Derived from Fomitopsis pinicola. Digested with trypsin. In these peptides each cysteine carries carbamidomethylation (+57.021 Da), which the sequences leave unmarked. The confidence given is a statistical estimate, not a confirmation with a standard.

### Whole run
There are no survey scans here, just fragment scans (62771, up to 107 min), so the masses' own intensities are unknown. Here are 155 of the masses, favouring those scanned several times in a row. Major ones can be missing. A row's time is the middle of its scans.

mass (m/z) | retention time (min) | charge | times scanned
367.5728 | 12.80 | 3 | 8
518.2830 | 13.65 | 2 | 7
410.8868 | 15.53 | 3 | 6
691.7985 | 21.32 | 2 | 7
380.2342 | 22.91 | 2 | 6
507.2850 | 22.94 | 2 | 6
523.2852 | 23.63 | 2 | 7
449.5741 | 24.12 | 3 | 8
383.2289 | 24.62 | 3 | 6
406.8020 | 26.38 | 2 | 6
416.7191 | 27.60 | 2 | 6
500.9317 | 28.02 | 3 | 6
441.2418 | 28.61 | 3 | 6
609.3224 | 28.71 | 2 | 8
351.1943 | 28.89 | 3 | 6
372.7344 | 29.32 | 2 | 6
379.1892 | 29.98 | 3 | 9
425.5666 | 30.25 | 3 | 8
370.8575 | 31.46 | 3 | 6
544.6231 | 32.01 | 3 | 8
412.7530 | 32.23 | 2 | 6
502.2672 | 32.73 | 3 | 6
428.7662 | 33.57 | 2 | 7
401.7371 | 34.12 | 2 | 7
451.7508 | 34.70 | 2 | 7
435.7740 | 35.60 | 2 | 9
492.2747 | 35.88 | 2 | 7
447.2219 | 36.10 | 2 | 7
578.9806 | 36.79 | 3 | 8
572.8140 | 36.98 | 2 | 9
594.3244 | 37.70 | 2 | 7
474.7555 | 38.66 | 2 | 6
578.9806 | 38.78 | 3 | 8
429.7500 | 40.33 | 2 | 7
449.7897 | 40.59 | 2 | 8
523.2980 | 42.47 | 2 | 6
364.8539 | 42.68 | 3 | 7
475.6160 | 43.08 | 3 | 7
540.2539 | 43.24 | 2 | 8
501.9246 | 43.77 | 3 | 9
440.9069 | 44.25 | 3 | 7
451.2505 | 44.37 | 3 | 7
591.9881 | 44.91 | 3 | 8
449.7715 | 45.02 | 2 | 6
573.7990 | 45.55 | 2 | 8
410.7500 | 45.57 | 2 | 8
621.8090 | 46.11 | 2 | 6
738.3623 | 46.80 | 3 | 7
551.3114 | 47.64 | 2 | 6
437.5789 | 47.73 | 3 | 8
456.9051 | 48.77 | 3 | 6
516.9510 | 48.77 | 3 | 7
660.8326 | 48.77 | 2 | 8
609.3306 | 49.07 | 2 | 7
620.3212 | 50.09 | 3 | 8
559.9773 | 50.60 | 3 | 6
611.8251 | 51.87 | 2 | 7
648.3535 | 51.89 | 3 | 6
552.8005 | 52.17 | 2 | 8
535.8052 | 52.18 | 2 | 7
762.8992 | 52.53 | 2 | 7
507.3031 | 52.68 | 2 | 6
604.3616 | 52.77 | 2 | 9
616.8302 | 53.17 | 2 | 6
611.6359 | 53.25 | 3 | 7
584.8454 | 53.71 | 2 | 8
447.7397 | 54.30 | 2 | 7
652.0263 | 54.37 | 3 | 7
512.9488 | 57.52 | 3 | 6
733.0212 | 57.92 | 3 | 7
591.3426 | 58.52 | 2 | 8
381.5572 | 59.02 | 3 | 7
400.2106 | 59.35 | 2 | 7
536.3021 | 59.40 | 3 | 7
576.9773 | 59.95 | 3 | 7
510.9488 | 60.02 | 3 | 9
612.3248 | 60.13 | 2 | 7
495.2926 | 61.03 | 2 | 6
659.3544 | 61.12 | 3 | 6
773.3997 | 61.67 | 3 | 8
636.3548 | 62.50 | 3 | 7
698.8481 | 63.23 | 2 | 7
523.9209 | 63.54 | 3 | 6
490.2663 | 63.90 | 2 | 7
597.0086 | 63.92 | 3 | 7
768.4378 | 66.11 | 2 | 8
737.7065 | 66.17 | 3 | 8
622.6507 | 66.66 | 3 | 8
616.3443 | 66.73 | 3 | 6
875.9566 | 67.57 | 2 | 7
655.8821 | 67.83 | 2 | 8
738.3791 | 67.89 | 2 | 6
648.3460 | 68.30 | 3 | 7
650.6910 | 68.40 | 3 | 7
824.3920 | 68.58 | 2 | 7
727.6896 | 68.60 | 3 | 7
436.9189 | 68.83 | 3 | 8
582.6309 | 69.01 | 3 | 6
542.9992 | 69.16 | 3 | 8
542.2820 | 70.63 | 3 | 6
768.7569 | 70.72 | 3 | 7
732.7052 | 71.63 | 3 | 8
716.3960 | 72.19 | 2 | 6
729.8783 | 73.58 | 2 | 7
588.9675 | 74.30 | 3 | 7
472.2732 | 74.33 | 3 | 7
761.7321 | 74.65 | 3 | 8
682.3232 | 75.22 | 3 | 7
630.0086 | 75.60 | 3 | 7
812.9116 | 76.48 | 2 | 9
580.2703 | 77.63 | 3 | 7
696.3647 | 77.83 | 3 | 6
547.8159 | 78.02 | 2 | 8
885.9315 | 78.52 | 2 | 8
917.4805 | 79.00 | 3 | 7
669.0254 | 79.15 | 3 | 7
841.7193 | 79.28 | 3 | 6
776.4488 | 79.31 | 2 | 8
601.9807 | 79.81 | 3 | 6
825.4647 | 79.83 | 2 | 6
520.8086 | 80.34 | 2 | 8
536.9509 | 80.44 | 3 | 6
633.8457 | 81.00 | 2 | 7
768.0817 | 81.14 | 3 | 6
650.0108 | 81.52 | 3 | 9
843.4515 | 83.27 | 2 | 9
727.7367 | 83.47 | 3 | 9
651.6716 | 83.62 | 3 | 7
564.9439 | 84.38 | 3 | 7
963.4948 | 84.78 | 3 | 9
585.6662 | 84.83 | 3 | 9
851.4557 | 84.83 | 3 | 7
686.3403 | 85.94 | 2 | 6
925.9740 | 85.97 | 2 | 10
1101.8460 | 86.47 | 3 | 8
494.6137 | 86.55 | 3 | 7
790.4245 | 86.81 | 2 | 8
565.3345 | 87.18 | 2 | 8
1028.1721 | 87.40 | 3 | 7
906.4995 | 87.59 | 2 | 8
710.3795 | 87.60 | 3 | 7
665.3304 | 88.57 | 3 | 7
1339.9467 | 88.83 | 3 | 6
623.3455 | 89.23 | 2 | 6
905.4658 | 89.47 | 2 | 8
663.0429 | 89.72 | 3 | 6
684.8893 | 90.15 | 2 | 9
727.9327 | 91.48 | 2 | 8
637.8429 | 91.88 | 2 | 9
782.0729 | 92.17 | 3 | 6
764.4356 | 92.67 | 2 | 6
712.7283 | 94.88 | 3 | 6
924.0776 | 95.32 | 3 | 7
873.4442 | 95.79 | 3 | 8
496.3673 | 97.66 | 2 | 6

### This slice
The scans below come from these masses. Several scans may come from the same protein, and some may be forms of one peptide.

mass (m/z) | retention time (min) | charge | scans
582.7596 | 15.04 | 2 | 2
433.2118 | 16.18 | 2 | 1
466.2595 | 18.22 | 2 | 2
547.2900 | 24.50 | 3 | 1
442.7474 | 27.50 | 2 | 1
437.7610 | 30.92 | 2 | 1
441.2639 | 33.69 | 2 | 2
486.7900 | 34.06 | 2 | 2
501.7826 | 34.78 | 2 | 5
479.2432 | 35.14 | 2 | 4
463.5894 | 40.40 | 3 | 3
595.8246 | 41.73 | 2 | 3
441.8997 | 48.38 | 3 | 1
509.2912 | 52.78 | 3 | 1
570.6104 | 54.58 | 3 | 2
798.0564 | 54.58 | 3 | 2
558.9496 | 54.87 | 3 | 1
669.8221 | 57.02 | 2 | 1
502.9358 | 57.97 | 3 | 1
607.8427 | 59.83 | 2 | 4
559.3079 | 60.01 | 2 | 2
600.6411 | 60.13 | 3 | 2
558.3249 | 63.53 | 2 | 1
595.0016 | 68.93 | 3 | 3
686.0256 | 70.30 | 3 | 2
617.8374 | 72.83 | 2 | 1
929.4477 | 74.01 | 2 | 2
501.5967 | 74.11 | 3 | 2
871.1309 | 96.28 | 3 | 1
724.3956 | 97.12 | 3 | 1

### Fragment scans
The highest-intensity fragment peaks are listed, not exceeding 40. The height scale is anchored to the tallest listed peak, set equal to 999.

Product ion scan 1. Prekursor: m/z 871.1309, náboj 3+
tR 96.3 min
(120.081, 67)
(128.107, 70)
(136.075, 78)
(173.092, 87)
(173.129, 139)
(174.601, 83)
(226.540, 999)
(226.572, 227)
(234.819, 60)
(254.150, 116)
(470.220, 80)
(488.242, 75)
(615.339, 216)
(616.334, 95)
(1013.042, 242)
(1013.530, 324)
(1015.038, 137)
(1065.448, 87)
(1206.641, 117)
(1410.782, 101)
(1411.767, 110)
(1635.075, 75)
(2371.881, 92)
Assignment: VTATDVPSIWQPVRDAFLPELEK [60%]
Source protein: BD-FAE-like domain-containing protein (FOMPIDRAFT_1022891, S8FLJ5, Fomitopsis schrenkii), if the peptide is right
Peak identities: {"imm(F)": 120.08, "a2": 173.13, "b3-H2O": 254.15, "b5-H2O": 470.22, "b5": 488.24, "y5": 615.34, "y17++": 1013.04}

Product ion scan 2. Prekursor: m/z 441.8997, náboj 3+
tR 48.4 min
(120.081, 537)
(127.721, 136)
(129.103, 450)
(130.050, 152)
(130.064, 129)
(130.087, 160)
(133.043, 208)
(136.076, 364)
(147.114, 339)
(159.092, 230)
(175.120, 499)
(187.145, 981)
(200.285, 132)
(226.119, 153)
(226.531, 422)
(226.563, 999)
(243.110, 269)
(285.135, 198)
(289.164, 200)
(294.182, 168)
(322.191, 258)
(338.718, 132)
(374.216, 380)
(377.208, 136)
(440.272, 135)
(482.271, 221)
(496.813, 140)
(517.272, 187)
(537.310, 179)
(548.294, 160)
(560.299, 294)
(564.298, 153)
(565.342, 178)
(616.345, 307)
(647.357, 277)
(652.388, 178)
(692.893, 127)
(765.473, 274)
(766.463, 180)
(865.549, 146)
Assignment: CSLPLHVLDNR [98%]
Source protein: Arrestin C-terminal-like domain-containing protein (FOMPIDRAFT_1021831, S8G2X7, Fomitopsis schrenkii)
Peak identities: {"a1": 133.04, "y1": 175.12, "y2": 289.16, "y6++": 377.21, "y8++": 482.27, "y4": 517.27, "y5": 616.35}
Probably co-isolated: AIHPEVLWAQR (3+, m/z 440.58): b3 322.19, y3 374.22, y4 560.30, b6 647.36

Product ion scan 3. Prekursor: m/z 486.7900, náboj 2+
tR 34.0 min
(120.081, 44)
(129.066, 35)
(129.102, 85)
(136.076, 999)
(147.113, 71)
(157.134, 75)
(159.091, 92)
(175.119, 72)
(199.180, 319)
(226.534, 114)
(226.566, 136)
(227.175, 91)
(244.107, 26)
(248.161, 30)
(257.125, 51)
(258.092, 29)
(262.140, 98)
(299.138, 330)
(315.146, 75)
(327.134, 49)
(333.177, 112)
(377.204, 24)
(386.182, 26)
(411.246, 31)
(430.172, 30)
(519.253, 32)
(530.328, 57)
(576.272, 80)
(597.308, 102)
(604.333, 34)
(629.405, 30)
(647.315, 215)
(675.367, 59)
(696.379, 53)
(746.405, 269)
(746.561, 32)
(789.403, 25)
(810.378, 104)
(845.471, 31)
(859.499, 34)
Assignment: LLAANLETK [99%]
Source protein: BD-FAE-like domain-containing protein (FOMPIDRAFT_1022891, S8FLJ5, Fomitopsis schrenkii)
Peak identities: {"y1-H2O": 129.10, "y1": 147.11, "a2": 199.18, "b2": 227.18, "y2": 248.16, "int. AAN": 257.13, "y3": 377.20, "y5": 604.33, "y6": 675.37, "y7": 746.41, "y8": 859.50}
Probably co-isolated: YYAGWADK (2+, m/z 487.22): y2 262.14, b2 327.13, y3 333.18, y4 519.25, y6 647.32, y7 810.38

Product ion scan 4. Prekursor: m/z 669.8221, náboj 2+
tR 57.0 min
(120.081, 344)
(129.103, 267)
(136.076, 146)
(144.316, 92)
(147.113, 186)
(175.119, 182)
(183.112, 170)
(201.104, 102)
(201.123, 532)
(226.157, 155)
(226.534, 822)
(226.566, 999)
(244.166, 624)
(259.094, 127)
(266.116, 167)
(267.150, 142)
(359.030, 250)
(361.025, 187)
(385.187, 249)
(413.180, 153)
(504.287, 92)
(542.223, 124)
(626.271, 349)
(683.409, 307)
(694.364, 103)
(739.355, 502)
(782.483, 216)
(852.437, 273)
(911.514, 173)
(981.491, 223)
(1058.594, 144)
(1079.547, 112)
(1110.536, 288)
Assignment: EVEELLCQYR [99%]
Source protein: Signal recognition particle 54 kDa protein (FOMPIDRAFT_1042441, S8DZZ9, Fomitopsis schrenkii)
Peak identities: {"imm(Y)": 136.08, "y1": 175.12, "a2": 201.12, "y4": 626.27, "y5": 739.36, "y6": 852.44, "y7": 981.49, "y8": 1110.54}

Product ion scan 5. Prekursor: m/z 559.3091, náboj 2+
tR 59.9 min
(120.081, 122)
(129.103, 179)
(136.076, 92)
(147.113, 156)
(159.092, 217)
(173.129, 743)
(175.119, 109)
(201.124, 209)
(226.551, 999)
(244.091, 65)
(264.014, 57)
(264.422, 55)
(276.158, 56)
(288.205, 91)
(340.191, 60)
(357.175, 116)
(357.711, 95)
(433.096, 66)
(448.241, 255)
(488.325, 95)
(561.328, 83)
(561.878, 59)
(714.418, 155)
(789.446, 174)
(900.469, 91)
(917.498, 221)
Assignment: SLQDLITAEK [99%]
Source protein: Eisosome component PIL1-domain-containing protein (FOMPIDRAFT_153426, S8FIM6, Fomitopsis schrenkii)
Peak identities: {"y1-H2O": 129.10, "y1": 147.11, "a2": 173.13, "b2": 201.12, "y2": 276.16, "y4": 448.24, "y5": 561.33, "y7": 789.45, "y8-NH3": 900.47, "y8": 917.50}

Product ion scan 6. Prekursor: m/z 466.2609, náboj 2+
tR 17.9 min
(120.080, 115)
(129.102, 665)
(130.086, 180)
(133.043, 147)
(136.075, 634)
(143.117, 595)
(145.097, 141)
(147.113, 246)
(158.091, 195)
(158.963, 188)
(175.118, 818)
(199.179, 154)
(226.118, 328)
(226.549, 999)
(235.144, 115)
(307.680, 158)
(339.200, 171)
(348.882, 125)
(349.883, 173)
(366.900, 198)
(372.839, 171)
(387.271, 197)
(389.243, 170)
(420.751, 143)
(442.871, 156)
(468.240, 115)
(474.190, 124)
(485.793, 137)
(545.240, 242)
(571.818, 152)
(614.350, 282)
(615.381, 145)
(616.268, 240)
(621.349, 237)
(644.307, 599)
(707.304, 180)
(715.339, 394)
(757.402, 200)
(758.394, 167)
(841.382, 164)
Assignment: CRVEVLR [95%]
Source protein: O-acetylhomoserine ami (FOMPIDRAFT_1130593, S8DSV9, Fomitopsis schrenkii)
Peak identities: {"a1": 133.04, "y1-NH3": 158.09, "y1": 175.12, "y3": 387.27, "y5": 615.38, "b6": 757.40}

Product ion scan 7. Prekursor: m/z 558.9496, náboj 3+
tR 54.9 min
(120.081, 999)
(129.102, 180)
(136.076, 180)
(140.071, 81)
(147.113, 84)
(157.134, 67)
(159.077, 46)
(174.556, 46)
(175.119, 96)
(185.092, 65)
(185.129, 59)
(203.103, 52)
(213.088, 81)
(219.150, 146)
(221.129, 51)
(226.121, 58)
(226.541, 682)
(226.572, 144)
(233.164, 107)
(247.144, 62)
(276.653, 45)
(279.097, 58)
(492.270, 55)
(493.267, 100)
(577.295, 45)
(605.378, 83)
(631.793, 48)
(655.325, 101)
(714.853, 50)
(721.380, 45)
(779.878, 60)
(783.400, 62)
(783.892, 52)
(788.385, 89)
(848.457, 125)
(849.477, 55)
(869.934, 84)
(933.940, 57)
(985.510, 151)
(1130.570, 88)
Assignment: VFNNSQHGADLFGLR [90%]
Source protein: O-acetylhomoserine ami (FOMPIDRAFT_1130593, S8DSV9, Fomitopsis schrenkii)
Peak identities: {"imm(F)": 120.08, "y1": 175.12, "a2": 219.15, "b2": 247.14, "y9++": 493.27, "y5": 605.38, "y13++": 714.85, "y14-NH3++": 779.88, "y14++": 788.39, "y8": 848.46, "y9": 985.51}

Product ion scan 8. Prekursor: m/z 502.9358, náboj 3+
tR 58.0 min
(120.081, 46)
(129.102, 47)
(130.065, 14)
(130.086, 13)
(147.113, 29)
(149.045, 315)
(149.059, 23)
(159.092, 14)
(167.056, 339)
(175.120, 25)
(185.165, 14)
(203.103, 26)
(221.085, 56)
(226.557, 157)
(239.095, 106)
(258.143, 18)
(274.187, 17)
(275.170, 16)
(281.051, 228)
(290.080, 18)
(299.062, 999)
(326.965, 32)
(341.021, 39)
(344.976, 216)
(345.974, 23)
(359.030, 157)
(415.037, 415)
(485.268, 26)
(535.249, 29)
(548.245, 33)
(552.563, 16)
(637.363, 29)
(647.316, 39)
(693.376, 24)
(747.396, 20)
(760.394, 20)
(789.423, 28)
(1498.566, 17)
Assignment: ERFDVIIVDTSGR [90%]
Source protein: Signal recognition particle 54 kDa protein (FOMPIDRAFT_1042441, S8DZZ9, Fomitopsis schrenkii)
Peak identities: {"imm(F)": 120.08, "y1": 175.12, "y5": 535.25, "b4": 548.25, "b5": 647.32, "y7": 747.40, "b6": 760.39}

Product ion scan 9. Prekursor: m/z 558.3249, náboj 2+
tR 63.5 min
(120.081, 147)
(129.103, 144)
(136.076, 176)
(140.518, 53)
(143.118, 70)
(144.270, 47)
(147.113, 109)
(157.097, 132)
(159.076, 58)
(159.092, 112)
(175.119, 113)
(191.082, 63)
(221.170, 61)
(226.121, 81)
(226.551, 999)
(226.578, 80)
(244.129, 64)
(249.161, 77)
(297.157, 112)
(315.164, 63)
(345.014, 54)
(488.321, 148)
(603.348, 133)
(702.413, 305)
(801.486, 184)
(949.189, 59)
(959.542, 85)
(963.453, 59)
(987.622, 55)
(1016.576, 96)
Assignment: VGSAVVDSLRL [99%]
Source protein: O-acetylhomoserine ami (FOMPIDRAFT_1130593, S8DSV9, Fomitopsis schrenkii)
Peak identities: {"a2": 129.10, "b2": 157.10, "b3-H2O": 226.12, "b3": 244.13, "b4-H2O": 297.16, "b4": 315.16, "y4": 488.32, "y5": 603.35, "y6": 702.41, "y7": 801.49, "y9": 959.54, "y10": 1016.58}

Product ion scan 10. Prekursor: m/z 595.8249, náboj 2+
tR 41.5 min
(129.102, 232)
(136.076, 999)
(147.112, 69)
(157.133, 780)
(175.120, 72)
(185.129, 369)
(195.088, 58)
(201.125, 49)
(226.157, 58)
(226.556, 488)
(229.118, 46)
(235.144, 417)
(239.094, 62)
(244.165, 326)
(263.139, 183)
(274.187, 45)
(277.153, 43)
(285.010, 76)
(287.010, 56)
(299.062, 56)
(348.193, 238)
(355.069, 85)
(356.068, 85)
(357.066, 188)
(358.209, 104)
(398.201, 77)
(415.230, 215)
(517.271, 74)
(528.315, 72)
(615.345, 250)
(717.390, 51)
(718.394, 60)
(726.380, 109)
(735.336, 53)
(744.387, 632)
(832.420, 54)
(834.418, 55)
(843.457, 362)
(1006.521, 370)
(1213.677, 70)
Assignment: AIYVESIGNPK [99%]
Source protein: O-acetylhomoserine ami (FOMPIDRAFT_1130593, S8DSV9, Fomitopsis schrenkii)
Peak identities: {"y1-H2O": 129.10, "imm(Y)": 136.08, "y1": 147.11, "a2": 157.13, "b2": 185.13, "int. SI": 201.13, "y2-H2O": 226.16, "int. VE": 229.12, "int. YV-CO": 235.14, "y2": 244.17, "int. YV": 263.14, "int. IY": 277.15, "b3": 348.19, "y3": 358.21, "y4-NH3": 398.20, "y4": 415.23, "y5": 528.32, "y6": 615.35, "y7-H2O": 726.38, "y7": 744.39, "y8": 843.46, "y9": 1006.52}

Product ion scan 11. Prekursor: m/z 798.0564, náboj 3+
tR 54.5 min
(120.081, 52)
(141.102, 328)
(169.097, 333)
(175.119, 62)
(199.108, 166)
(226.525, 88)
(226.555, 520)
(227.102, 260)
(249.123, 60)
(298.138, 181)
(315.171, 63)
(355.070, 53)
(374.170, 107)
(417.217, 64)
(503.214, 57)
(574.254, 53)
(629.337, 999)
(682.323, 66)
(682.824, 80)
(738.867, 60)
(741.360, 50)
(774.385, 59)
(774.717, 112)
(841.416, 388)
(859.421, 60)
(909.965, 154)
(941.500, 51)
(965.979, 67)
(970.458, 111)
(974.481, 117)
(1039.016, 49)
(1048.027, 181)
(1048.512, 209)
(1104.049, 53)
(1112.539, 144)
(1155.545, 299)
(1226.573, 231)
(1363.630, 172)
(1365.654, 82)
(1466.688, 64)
Assignment: APEFETLQLHAGQEPDPATNAR [99%]
Source protein: O-acetylhomoserine ami (FOMPIDRAFT_1130593, S8DSV9, Fomitopsis schrenkii)
Peak identities: {"imm(F)": 120.08, "a2": 141.10, "b2": 169.10, "y1": 175.12, "int. PE-CO": 199.11, "int. PE": 227.10, "b3": 298.14, "y6++": 315.17, "int. PEF": 374.17, "int. PEFE": 503.21, "b5": 574.25, "y6": 629.34, "y13++": 682.32, "y13++ isotope": 682.82, "y14++": 738.87, "y8": 841.42, "y16++": 859.42, "y17++": 909.97, "y18-NH3++": 965.98, "y9": 970.46, "y18++": 974.48, "y19-H2O++": 1039.02, "y19++": 1048.03, "y20++": 1112.54, "y11": 1155.55, "y12": 1226.57, "y13": 1363.63}

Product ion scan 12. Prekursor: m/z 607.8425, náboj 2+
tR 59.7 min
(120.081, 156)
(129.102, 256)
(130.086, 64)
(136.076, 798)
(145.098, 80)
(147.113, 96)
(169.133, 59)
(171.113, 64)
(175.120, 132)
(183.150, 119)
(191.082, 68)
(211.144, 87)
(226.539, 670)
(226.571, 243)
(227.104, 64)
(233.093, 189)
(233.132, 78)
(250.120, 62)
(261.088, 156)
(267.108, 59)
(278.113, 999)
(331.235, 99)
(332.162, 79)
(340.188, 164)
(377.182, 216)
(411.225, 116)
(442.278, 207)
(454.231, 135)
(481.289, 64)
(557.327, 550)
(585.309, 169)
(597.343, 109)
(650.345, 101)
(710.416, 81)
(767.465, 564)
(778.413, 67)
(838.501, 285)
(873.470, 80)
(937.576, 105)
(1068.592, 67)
Assignment: YNVAPLPELAK [99%]
Source protein: O-acetylhomoserine ami (FOMPIDRAFT_1130593, S8DSV9, Fomitopsis schrenkii)
Peak identities: {"y1-H2O": 129.10, "y1-NH3": 130.09, "imm(Y)": 136.08, "y1": 147.11, "int. VA": 171.11, "int. PL-CO": 183.15, "int. PL": 211.14, "int. PE": 227.10, "a2": 250.12, "b2-NH3": 261.09, "b2": 278.11, "y3": 331.24, "int. LPE": 340.19, "b3": 377.18, "int. PELA": 411.23, "y5": 557.33, "y7": 767.47, "y8": 838.50, "y9": 937.58}

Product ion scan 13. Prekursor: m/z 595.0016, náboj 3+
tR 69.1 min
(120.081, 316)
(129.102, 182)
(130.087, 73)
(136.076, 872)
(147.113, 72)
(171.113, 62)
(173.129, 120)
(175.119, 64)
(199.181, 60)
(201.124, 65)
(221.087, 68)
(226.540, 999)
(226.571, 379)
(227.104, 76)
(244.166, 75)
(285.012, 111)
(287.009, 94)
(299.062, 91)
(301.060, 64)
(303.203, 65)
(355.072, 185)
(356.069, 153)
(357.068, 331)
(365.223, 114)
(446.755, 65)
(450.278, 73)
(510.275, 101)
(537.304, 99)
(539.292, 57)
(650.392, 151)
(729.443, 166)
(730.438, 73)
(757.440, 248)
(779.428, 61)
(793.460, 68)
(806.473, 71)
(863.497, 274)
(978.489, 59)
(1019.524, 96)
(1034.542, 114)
Assignment: LLRPNYYGGVLSFGVK [99%]
Source protein: O-acetylhomoserine ami (FOMPIDRAFT_1130593, S8DSV9, Fomitopsis schrenkii)
Peak identities: {"imm(F)": 120.08, "y1-H2O": 129.10, "y1-NH3": 130.09, "imm(Y)": 136.08, "y1": 147.11, "a2": 199.18, "y3": 303.20, "y4": 450.28, "y5": 537.30, "y6": 650.39, "a6": 729.44, "b6": 757.44, "y8": 806.47, "y9": 863.50, "b9": 1034.54}

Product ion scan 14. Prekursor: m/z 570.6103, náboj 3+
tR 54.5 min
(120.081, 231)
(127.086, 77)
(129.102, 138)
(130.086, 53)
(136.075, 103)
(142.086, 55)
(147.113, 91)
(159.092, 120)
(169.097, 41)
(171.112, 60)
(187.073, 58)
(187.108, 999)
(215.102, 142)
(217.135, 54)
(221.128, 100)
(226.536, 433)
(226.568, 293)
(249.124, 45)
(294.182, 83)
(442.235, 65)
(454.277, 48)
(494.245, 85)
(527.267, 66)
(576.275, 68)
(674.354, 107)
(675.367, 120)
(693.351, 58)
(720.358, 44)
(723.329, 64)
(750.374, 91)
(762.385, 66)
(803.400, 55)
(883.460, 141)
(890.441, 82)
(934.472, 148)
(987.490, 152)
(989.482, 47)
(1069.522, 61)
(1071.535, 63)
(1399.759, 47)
Assignment: FPTFTEPSEGYHGLK [90%]
Source protein: O-acetylhomoserine ami (FOMPIDRAFT_1130593, S8DSV9, Fomitopsis schrenkii)
Peak identities: {"imm(F)": 120.08, "y1-H2O": 129.10, "y1-NH3": 130.09, "imm(Y)": 136.08, "y1": 147.11, "a2": 217.14, "y4": 454.28, "y9++": 494.25, "b5-H2O": 576.28, "y6": 674.35, "b6": 723.33, "y7": 803.40, "y8": 890.44, "y9": 987.49}

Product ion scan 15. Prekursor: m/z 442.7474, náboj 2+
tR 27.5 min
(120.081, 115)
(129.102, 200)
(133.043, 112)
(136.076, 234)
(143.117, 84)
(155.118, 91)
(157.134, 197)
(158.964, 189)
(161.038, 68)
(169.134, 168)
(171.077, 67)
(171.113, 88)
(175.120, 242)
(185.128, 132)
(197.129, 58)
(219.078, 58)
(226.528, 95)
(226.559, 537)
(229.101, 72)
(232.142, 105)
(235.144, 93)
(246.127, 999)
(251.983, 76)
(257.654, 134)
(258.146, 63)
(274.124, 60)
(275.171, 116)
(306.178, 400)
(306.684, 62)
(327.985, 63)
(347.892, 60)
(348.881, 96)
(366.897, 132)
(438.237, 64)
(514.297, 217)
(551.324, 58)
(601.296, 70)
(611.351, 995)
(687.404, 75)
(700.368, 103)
Assignment: LAVYYQK [90%]
Source protein: Signal recognition particle 54 kDa protein (FOMPIDRAFT_1042441, S8DZZ9, Fomitopsis schrenkii)
Peak identities: {"y1-H2O": 129.10, "imm(Y)": 136.08, "a2": 157.13, "b2": 185.13, "y2-NH3": 258.15, "y2": 275.17, "y3": 438.24, "y4": 601.30, "y5": 700.37}

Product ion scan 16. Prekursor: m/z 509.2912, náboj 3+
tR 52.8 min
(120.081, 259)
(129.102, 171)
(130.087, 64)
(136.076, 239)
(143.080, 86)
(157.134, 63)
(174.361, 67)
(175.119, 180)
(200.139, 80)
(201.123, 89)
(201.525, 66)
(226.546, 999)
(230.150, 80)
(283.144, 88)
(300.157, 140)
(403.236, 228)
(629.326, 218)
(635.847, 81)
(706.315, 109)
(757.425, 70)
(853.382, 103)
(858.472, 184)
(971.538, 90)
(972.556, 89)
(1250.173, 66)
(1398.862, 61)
Assignment: AALDALITKPEVER [99%]
Source protein: Chorismate mutase (DAEQUDRAFT_721173, A0A165TNV6, Daedalea quercina)
Peak identities: {"b2": 143.08, "y1": 175.12, "int. ALD": 300.16, "y3": 403.24, "y5": 629.33, "y11++": 635.85, "y6": 757.43, "y7": 858.47, "y8": 971.54}

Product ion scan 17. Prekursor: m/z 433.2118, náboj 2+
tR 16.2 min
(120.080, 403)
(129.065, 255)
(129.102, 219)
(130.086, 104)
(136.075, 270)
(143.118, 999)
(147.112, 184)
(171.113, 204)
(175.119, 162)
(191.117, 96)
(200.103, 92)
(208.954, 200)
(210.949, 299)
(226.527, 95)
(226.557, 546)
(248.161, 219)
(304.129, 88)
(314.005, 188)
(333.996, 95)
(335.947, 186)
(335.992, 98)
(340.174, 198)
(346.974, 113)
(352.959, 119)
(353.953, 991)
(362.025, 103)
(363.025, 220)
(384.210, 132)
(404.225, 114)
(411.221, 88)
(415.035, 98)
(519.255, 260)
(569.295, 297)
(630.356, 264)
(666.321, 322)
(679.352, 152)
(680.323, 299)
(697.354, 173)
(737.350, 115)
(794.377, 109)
Assignment: AGAFDQTR [99%]
Source protein: Signal recognition particle 54 kDa protein (FOMPIDRAFT_1042441, S8DZZ9, Fomitopsis schrenkii)
Peak identities: {"imm(F)": 120.08, "b2": 129.07, "y1": 175.12, "b3": 200.10, "y3": 404.23, "y4": 519.26, "y5": 666.32, "y6": 737.35, "y7": 794.38}

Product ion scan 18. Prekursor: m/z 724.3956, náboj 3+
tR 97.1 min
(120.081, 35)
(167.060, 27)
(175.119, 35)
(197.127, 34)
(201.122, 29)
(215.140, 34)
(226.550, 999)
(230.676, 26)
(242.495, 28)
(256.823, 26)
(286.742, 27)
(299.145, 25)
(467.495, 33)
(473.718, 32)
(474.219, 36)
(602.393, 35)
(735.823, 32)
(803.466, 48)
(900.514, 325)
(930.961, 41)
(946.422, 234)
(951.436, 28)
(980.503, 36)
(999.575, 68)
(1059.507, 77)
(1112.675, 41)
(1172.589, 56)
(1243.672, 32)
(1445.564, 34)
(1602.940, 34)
Assignment: DRDAPYLDILVPSDTLVLR [90%]
Source protein: Arrestin C-terminal-like domain-containing protein (FOMPIDRAFT_1021831, S8G2X7, Fomitopsis schrenkii)
Peak identities: {"y1": 175.12, "b8++": 473.72, "b8++ isotope": 474.22, "y7": 803.47, "y8": 900.51, "b8": 946.42, "y9": 999.58, "b9": 1059.51, "y10": 1112.68, "b10": 1172.59}

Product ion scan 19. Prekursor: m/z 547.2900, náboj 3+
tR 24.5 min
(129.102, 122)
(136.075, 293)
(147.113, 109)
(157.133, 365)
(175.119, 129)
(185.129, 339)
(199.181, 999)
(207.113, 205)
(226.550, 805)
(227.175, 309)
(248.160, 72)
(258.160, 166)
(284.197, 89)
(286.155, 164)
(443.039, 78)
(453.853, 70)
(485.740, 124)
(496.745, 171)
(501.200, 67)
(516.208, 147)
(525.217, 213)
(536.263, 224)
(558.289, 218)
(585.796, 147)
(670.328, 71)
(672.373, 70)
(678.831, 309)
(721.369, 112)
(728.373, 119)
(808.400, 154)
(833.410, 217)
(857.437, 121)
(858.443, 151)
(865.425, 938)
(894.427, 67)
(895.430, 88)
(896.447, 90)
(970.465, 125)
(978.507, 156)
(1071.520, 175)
Assignment: ALVWVTHSEEQGKR [99%]
Source protein: ABC transporter domain-containing protein (FOMPIDRAFT_1026913, S8FY86, Fomitopsis schrenkii)
Peak identities: {"a2": 157.13, "y1": 175.12, "b2": 185.13, "b3": 284.20, "y8++": 485.74, "y9++": 536.26, "y10++": 585.80, "y11-NH3++": 670.33, "y11++": 678.83, "y12++": 728.37, "y7": 833.41, "y8": 970.47, "y9": 1071.52}
Probably co-isolated: LLGSSASEVTK (2+, m/z 546.30): y1 147.11, b2 227.18, y2 248.16, y7 721.37, y8 808.40, y9 865.43, y10 978.51

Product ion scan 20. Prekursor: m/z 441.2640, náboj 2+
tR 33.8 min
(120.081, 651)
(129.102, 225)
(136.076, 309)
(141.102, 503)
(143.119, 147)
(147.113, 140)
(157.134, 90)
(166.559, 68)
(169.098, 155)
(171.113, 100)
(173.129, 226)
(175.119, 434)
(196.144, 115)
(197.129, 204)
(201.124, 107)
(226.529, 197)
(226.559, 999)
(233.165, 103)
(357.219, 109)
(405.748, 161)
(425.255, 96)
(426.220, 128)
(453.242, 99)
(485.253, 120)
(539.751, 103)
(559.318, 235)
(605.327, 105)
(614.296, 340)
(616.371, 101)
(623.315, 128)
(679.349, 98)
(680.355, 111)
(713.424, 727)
Assignment: APPTINLR [65%]
Source protein: Protein farnesyltransferase subunit beta (FOMPIDRAFT_1026539, S8DQG1, Fomitopsis schrenkii), if the peptide is right
Peak identities: {"a2": 141.10, "b2": 169.10, "y1": 175.12, "y6++": 357.22, "y7++": 405.75, "y5": 616.37, "y6": 713.42}

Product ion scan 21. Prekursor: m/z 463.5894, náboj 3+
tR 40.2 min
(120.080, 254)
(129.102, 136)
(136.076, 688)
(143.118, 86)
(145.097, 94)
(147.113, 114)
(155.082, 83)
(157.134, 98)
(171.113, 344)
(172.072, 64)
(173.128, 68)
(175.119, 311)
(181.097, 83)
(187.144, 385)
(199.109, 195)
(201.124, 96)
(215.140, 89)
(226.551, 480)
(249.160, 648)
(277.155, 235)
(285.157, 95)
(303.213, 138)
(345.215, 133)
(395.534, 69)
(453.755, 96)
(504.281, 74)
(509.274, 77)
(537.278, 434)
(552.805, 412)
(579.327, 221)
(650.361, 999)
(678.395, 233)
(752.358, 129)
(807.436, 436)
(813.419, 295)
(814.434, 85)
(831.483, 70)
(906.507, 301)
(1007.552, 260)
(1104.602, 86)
Assignment: IGNPTVEVFEKR [99%]
Source protein: O-acetylhomoserine ami (FOMPIDRAFT_1130593, S8DSV9, Fomitopsis schrenkii)
Peak identities: {"imm(F)": 120.08, "a2": 143.12, "b2": 171.11, "y1": 175.12, "b3": 285.16, "y2": 303.21, "y7++": 453.76, "y8++": 504.28, "y9++": 552.81, "y4": 579.33, "y5": 678.40, "y6": 807.44, "y7": 906.51, "y8": 1007.55, "y9": 1104.60}

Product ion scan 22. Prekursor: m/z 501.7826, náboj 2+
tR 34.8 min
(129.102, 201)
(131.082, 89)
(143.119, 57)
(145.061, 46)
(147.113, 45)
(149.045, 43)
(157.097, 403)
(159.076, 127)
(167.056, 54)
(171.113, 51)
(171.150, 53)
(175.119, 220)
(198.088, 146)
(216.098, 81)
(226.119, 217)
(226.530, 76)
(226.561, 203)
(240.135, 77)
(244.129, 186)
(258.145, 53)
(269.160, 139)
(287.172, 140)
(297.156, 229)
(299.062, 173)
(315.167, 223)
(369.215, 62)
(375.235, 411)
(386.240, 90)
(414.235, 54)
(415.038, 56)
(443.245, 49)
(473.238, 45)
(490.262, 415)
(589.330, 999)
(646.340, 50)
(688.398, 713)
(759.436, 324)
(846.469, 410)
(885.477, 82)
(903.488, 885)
Relative to scan 9, the neutral mass is about 113.08 Da lighter. Recurring here: that scan's b2, b3 and b4. Shifted by that mass: that scan's y4 to 375.24 (y3 here), y5 to 490.26 (y4 here), y6 to 589.33 (y5 here), y7 to 688.40 (y6 here), y9 to 846.47 (y8 here).
Assignment: VGSAVVDSLR [99%]
Source protein: O-acetylhomoserine ami (FOMPIDRAFT_1130593, S8DSV9, Fomitopsis schrenkii)
Peak identities: {"a2": 129.10, "int. SA-CO": 131.08, "int. AV-CO": 143.12, "int. GS": 145.06, "b2": 157.10, "int. SA": 159.08, "int. AV": 171.11, "y1": 175.12, "int. GSA-H2O": 198.09, "int. GSA": 216.10, "b3-H2O": 226.12, "int. SAV-H2O": 240.14, "b3": 244.13, "int. SAV": 258.15, "a4": 287.17, "b4-H2O": 297.16, "b4": 315.17, "y3": 375.24, "a5": 386.24, "b5": 414.24, "y9-H2O++": 443.25, "y4-NH3": 473.24, "y4": 490.26, "y5": 589.33, "y6": 688.40, "y7": 759.44, "y8": 846.47, "y9-H2O": 885.48, "y9": 903.49}

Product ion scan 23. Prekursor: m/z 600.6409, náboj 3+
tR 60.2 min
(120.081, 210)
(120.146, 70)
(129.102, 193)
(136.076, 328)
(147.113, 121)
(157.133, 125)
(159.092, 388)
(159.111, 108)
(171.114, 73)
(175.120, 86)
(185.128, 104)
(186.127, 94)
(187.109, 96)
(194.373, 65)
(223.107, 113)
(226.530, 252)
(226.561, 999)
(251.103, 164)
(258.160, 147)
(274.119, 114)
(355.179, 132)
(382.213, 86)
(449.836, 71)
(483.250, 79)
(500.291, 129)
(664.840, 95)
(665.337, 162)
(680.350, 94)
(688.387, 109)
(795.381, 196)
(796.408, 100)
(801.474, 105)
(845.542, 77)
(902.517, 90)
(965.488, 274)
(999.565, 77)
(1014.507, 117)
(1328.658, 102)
Assignment: VSWVSYLGLESHASHK [90%]
Source protein: O-acetylhomoserine ami (FOMPIDRAFT_1130593, S8DSV9, Fomitopsis schrenkii)
Peak identities: {"y1-H2O": 129.10, "imm(Y)": 136.08, "y1": 147.11, "imm(W)": 159.09, "a2": 159.11, "b2": 187.11, "b3-H2O": 355.18, "y9++": 483.25, "y12++": 664.84, "y7": 795.38, "y9": 965.49, "y12": 1328.66}

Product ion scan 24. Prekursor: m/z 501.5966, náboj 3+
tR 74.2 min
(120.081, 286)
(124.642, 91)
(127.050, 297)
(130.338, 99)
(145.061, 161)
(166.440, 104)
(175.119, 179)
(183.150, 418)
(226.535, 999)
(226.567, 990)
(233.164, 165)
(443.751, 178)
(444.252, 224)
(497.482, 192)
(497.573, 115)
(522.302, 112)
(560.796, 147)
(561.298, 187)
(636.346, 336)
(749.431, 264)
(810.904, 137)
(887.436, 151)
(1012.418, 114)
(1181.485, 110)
Assignment: GDPIFSHINFSLR [99%]
Source protein: ABC transporter domain-containing protein (FOMPIDRAFT_1026913, S8FY86, Fomitopsis schrenkii)
Peak identities: {"imm(F)": 120.08, "a2": 145.06, "y1": 175.12, "y7++": 443.75, "y4": 522.30, "y9++": 560.80, "y9++ isotope": 561.30, "y5": 636.35, "y6": 749.43}

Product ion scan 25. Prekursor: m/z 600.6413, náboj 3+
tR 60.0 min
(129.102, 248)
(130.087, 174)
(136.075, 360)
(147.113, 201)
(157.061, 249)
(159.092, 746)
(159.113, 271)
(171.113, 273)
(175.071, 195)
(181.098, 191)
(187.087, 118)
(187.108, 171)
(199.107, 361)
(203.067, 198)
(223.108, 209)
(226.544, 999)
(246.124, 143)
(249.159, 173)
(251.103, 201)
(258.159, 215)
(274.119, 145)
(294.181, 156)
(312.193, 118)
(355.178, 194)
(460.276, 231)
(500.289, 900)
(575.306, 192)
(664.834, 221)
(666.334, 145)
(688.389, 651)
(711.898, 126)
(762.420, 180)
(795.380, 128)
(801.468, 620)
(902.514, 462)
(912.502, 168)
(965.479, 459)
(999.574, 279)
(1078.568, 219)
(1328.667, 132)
Same precursor as scan 23 and at about the same time. The peaks in common include scan 23's b2, y1, y7, y9, y12 and y12++.
Assignment: VSWVSYLGLESHASHK [90%]
Source protein: O-acetylhomoserine ami (FOMPIDRAFT_1130593, S8DSV9, Fomitopsis schrenkii)
Peak identities: {"y1-H2O": 129.10, "y1-NH3": 130.09, "imm(Y)": 136.08, "y1": 147.11, "imm(W)": 159.09, "a2": 159.11, "b2": 187.11, "b3-H2O": 355.18, "y12++": 664.83, "y6": 666.33, "y7": 795.38, "y9": 965.48, "y10": 1078.57, "y12": 1328.67}
Probably co-isolated: SDPTIIDLAEK (2+, m/z 601.32): b2 203.07, y4 460.28, y5 575.31, y6 688.39, y7 801.47, y9 999.57

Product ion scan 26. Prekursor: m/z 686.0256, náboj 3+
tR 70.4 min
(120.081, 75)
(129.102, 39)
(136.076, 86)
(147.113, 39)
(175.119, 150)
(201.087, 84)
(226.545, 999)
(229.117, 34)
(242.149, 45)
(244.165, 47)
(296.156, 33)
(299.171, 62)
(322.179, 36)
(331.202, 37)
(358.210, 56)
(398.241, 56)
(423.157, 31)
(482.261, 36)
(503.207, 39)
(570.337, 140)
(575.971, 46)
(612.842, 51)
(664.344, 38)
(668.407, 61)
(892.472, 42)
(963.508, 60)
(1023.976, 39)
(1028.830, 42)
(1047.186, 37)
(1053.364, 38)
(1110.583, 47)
Assignment: EALQEYVLFAGQHPAGGLR [90%]
Source protein: Protein farnesyltransferase subunit beta (FOMPIDRAFT_1026539, S8DQG1, Fomitopsis schrenkii)
Peak identities: {"imm(F)": 120.08, "imm(Y)": 136.08, "y1": 175.12, "b2": 201.09, "int. AGGL": 299.17, "y10++": 482.26, "y6": 570.34, "y9": 892.47, "y10": 963.51, "y11": 1110.58}

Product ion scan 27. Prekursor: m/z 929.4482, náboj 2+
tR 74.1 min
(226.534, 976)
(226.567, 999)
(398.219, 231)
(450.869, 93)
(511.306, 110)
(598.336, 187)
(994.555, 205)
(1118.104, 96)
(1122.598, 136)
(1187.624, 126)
Assignment: FIHLSPEGIQEDSESAV [90%]
Source protein: ABC transporter domain-containing protein (FOMPIDRAFT_1026913, S8FY86, Fomitopsis schrenkii)
Peak identities: {"b3": 398.22, "b4": 511.31, "b5": 598.34, "b10": 1122.60}

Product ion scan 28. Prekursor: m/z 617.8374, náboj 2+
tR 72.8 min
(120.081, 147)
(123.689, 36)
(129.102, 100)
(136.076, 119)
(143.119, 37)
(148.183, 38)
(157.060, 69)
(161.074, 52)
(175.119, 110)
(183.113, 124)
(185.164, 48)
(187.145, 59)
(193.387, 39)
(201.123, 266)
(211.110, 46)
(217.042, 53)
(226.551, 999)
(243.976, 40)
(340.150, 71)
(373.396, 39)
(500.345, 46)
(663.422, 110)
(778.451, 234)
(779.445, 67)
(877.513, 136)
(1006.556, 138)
Assignment: EVEVDYLLVR [99%]
Source protein: Chorismate mutase (DAEQUDRAFT_721173, A0A165TNV6, Daedalea quercina)
Peak identities: {"imm(Y)": 136.08, "y1": 175.12, "a2": 201.12, "b2-H2O": 211.11, "b3-H2O": 340.15, "y5": 663.42, "y6": 778.45, "y7": 877.51, "y8": 1006.56}

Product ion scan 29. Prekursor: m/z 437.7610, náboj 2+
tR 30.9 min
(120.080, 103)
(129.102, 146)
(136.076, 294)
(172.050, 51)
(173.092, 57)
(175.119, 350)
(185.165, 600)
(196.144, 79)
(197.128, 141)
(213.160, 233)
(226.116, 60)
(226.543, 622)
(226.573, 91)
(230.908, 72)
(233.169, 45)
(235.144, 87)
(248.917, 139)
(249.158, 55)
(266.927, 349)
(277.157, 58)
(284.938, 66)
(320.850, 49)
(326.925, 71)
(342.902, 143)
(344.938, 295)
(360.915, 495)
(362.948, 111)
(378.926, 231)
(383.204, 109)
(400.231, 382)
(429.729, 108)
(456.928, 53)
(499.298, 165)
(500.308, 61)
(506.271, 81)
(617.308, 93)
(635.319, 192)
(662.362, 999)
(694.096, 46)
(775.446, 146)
Assignment: VLYVPQR [99%]
Source protein: ABC transporter domain-containing protein (FOMPIDRAFT_1026913, S8FY86, Fomitopsis schrenkii)
Peak identities: {"imm(Y)": 136.08, "y1": 175.12, "a2": 185.17, "int. VP": 197.13, "b2": 213.16, "int. LY-CO": 249.16, "int. LY": 277.16, "y3-NH3": 383.20, "y3": 400.23, "y4": 499.30, "y5": 662.36, "y6": 775.45}

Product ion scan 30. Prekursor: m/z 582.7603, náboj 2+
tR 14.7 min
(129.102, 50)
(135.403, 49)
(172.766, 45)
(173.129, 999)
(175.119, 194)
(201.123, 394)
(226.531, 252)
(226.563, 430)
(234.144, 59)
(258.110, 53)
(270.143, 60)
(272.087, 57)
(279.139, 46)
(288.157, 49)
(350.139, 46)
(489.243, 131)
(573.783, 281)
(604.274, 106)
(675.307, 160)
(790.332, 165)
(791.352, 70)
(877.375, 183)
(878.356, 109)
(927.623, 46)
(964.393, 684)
Assignment: SLSSDADNAER [99%]
Source protein: Eisosome component PIL1-domain-containing protein (FOMPIDRAFT_153426, S8FIM6, Fomitopsis schrenkii)
Peak identities: {"a2": 173.13, "y1": 175.12, "b2": 201.12, "b3-H2O": 270.14, "b3": 288.16, "y4": 489.24, "y5": 604.27, "y6": 675.31, "b8": 790.33, "y8": 877.38, "y9": 964.39}

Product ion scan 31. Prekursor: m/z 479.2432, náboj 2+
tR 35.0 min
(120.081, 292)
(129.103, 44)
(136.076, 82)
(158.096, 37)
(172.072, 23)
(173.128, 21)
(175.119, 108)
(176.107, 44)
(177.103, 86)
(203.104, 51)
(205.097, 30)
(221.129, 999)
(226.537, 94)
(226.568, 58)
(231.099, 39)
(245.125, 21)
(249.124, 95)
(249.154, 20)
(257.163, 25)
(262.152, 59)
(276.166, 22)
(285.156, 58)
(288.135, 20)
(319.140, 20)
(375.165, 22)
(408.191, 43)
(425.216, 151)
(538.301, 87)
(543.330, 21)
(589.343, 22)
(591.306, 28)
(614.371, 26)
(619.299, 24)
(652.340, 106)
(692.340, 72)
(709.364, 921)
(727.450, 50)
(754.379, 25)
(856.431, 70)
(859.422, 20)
Assignment: TFGNIYSR [99%]
Source protein: O-acetylhomoserine ami (FOMPIDRAFT_1130593, S8DSV9, Fomitopsis schrenkii)
Peak identities: {"imm(F)": 120.08, "imm(Y)": 136.08, "int. GN": 172.07, "y1": 175.12, "int. FG-CO": 177.10, "int. FG": 205.10, "a2": 221.13, "y2-NH3": 245.13, "b2": 249.12, "y2": 262.15, "int. GNI": 285.16, "b3-H2O": 288.14, "int. FGN": 319.14, "y3-NH3": 408.19, "y3": 425.22, "y4": 538.30, "y5": 652.34, "y6-NH3": 692.34, "y6": 709.36, "y7": 856.43}

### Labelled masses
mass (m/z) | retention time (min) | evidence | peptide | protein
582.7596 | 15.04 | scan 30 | SLSSDADNAER | Eisosome component PIL1-domain-containing protein (S8FIM6)
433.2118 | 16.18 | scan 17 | AGAFDQTR | Signal recognition particle 54 kDa protein (S8DZZ9)
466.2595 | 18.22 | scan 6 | CRVEVLR | O-acetylhomoserine ami (S8DSV9)
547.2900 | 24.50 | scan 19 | ALVWVTHSEEQGKR | ABC transporter domain-containing protein (S8FY86)
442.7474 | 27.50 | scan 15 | LAVYYQK | Signal recognition particle 54 kDa protein (S8DZZ9)
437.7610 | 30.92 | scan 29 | VLYVPQR | ABC transporter domain-containing protein (S8FY86)
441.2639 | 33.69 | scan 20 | APPTINLR (uncertain) | Protein farnesyltransferase subunit beta (S8DQG1), if the peptide is right
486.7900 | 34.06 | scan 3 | LLAANLETK | BD-FAE-like domain-containing protein (S8FLJ5)
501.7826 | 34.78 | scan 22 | VGSAVVDSLR | O-acetylhomoserine ami (S8DSV9)
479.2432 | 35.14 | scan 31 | TFGNIYSR | O-acetylhomoserine ami (S8DSV9)
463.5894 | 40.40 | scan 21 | IGNPTVEVFEKR | O-acetylhomoserine ami (S8DSV9)
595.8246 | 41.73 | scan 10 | AIYVESIGNPK | O-acetylhomoserine ami (S8DSV9)
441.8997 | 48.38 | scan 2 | CSLPLHVLDNR | Arrestin C-terminal-like domain-containing protein (S8G2X7)
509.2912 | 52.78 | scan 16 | AALDALITKPEVER | Chorismate mutase (A0A165TNV6)
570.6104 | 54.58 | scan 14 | FPTFTEPSEGYHGLK | O-acetylhomoserine ami (S8DSV9)
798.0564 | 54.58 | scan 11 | APEFETLQLHAGQEPDPATNAR | O-acetylhomoserine ami (S8DSV9)
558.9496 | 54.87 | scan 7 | VFNNSQHGADLFGLR | O-acetylhomoserine ami (S8DSV9)
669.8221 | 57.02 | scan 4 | EVEELLCQYR | Signal recognition particle 54 kDa protein (S8DZZ9)
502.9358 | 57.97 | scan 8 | ERFDVIIVDTSGR | Signal recognition particle 54 kDa protein (S8DZZ9)
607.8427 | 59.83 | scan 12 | YNVAPLPELAK | O-acetylhomoserine ami (S8DSV9)
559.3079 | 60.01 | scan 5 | SLQDLITAEK | Eisosome component PIL1-domain-containing protein (S8FIM6)
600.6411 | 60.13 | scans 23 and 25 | VSWVSYLGLESHASHK | O-acetylhomoserine ami (S8DSV9)
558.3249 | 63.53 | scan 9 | VGSAVVDSLRL | O-acetylhomoserine ami (S8DSV9)
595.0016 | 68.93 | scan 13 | LLRPNYYGGVLSFGVK | O-acetylhomoserine ami (S8DSV9)
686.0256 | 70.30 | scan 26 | EALQEYVLFAGQHPAGGLR | Protein farnesyltransferase subunit beta (S8DQG1)
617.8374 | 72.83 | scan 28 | EVEVDYLLVR | Chorismate mutase (A0A165TNV6)
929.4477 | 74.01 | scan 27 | FIHLSPEGIQEDSESAV | ABC transporter domain-containing protein (S8FY86)
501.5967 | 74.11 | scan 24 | GDPIFSHINFSLR | ABC transporter domain-containing protein (S8FY86)
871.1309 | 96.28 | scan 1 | VTATDVPSIWQPVRDAFLPELEK (uncertain) | BD-FAE-like domain-containing protein (S8FLJ5), if the peptide is right
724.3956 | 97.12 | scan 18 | DRDAPYLDILVPSDTLVLR | Arrestin C-terminal-like domain-containing protein (S8G2X7)

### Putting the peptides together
- Scans 2 and 18: 2 peptides of Arrestin C-terminal-like domain-containing protein (FOMPIDRAFT_1021831, S8G2X7, Fomitopsis schrenkii). These scans cover residues 7-25 and 433-443 of its 844 residues.
- Scans 4, 8, 15 and 17: 4 peptides of Signal recognition particle 54 kDa protein (FOMPIDRAFT_1042441, S8DZZ9, Fomitopsis schrenkii). These scans cover residues 126-132, 147-154, 187-199 and 430-439 of its 569 residues.
- Scans 5 and 30: 2 peptides of Eisosome component PIL1-domain-containing protein (FOMPIDRAFT_153426, S8FIM6, Fomitopsis schrenkii). These scans cover residues 26-35 and 117-127 of its 898 residues.
- Scans 6, 7, 9, 10, 11, 12, 13, 14, 21, 22, 23, 25 and 31: 12 peptides of O-acetylhomoserine ami (FOMPIDRAFT_1130593, S8DSV9, Fomitopsis schrenkii). These scans cover residues 8-29, 40-74, 154-175, 240-254, 268-274, 319-334, 339-354 and 361-371 of its 437 residues.
- Scans 16 and 28: 2 peptides of Chorismate mutase (DAEQUDRAFT_721173, A0A165TNV6, Daedalea quercina). These scans cover residues 209-222 and 272-281 of its 299 residues.
- Scans 19, 24, 27 and 29: 4 peptides of ABC transporter domain-containing protein (FOMPIDRAFT_1026913, S8FY86, Fomitopsis schrenkii). These scans cover residues 18-30, 81-87, 205-218 and 223-239 of its 239 residues.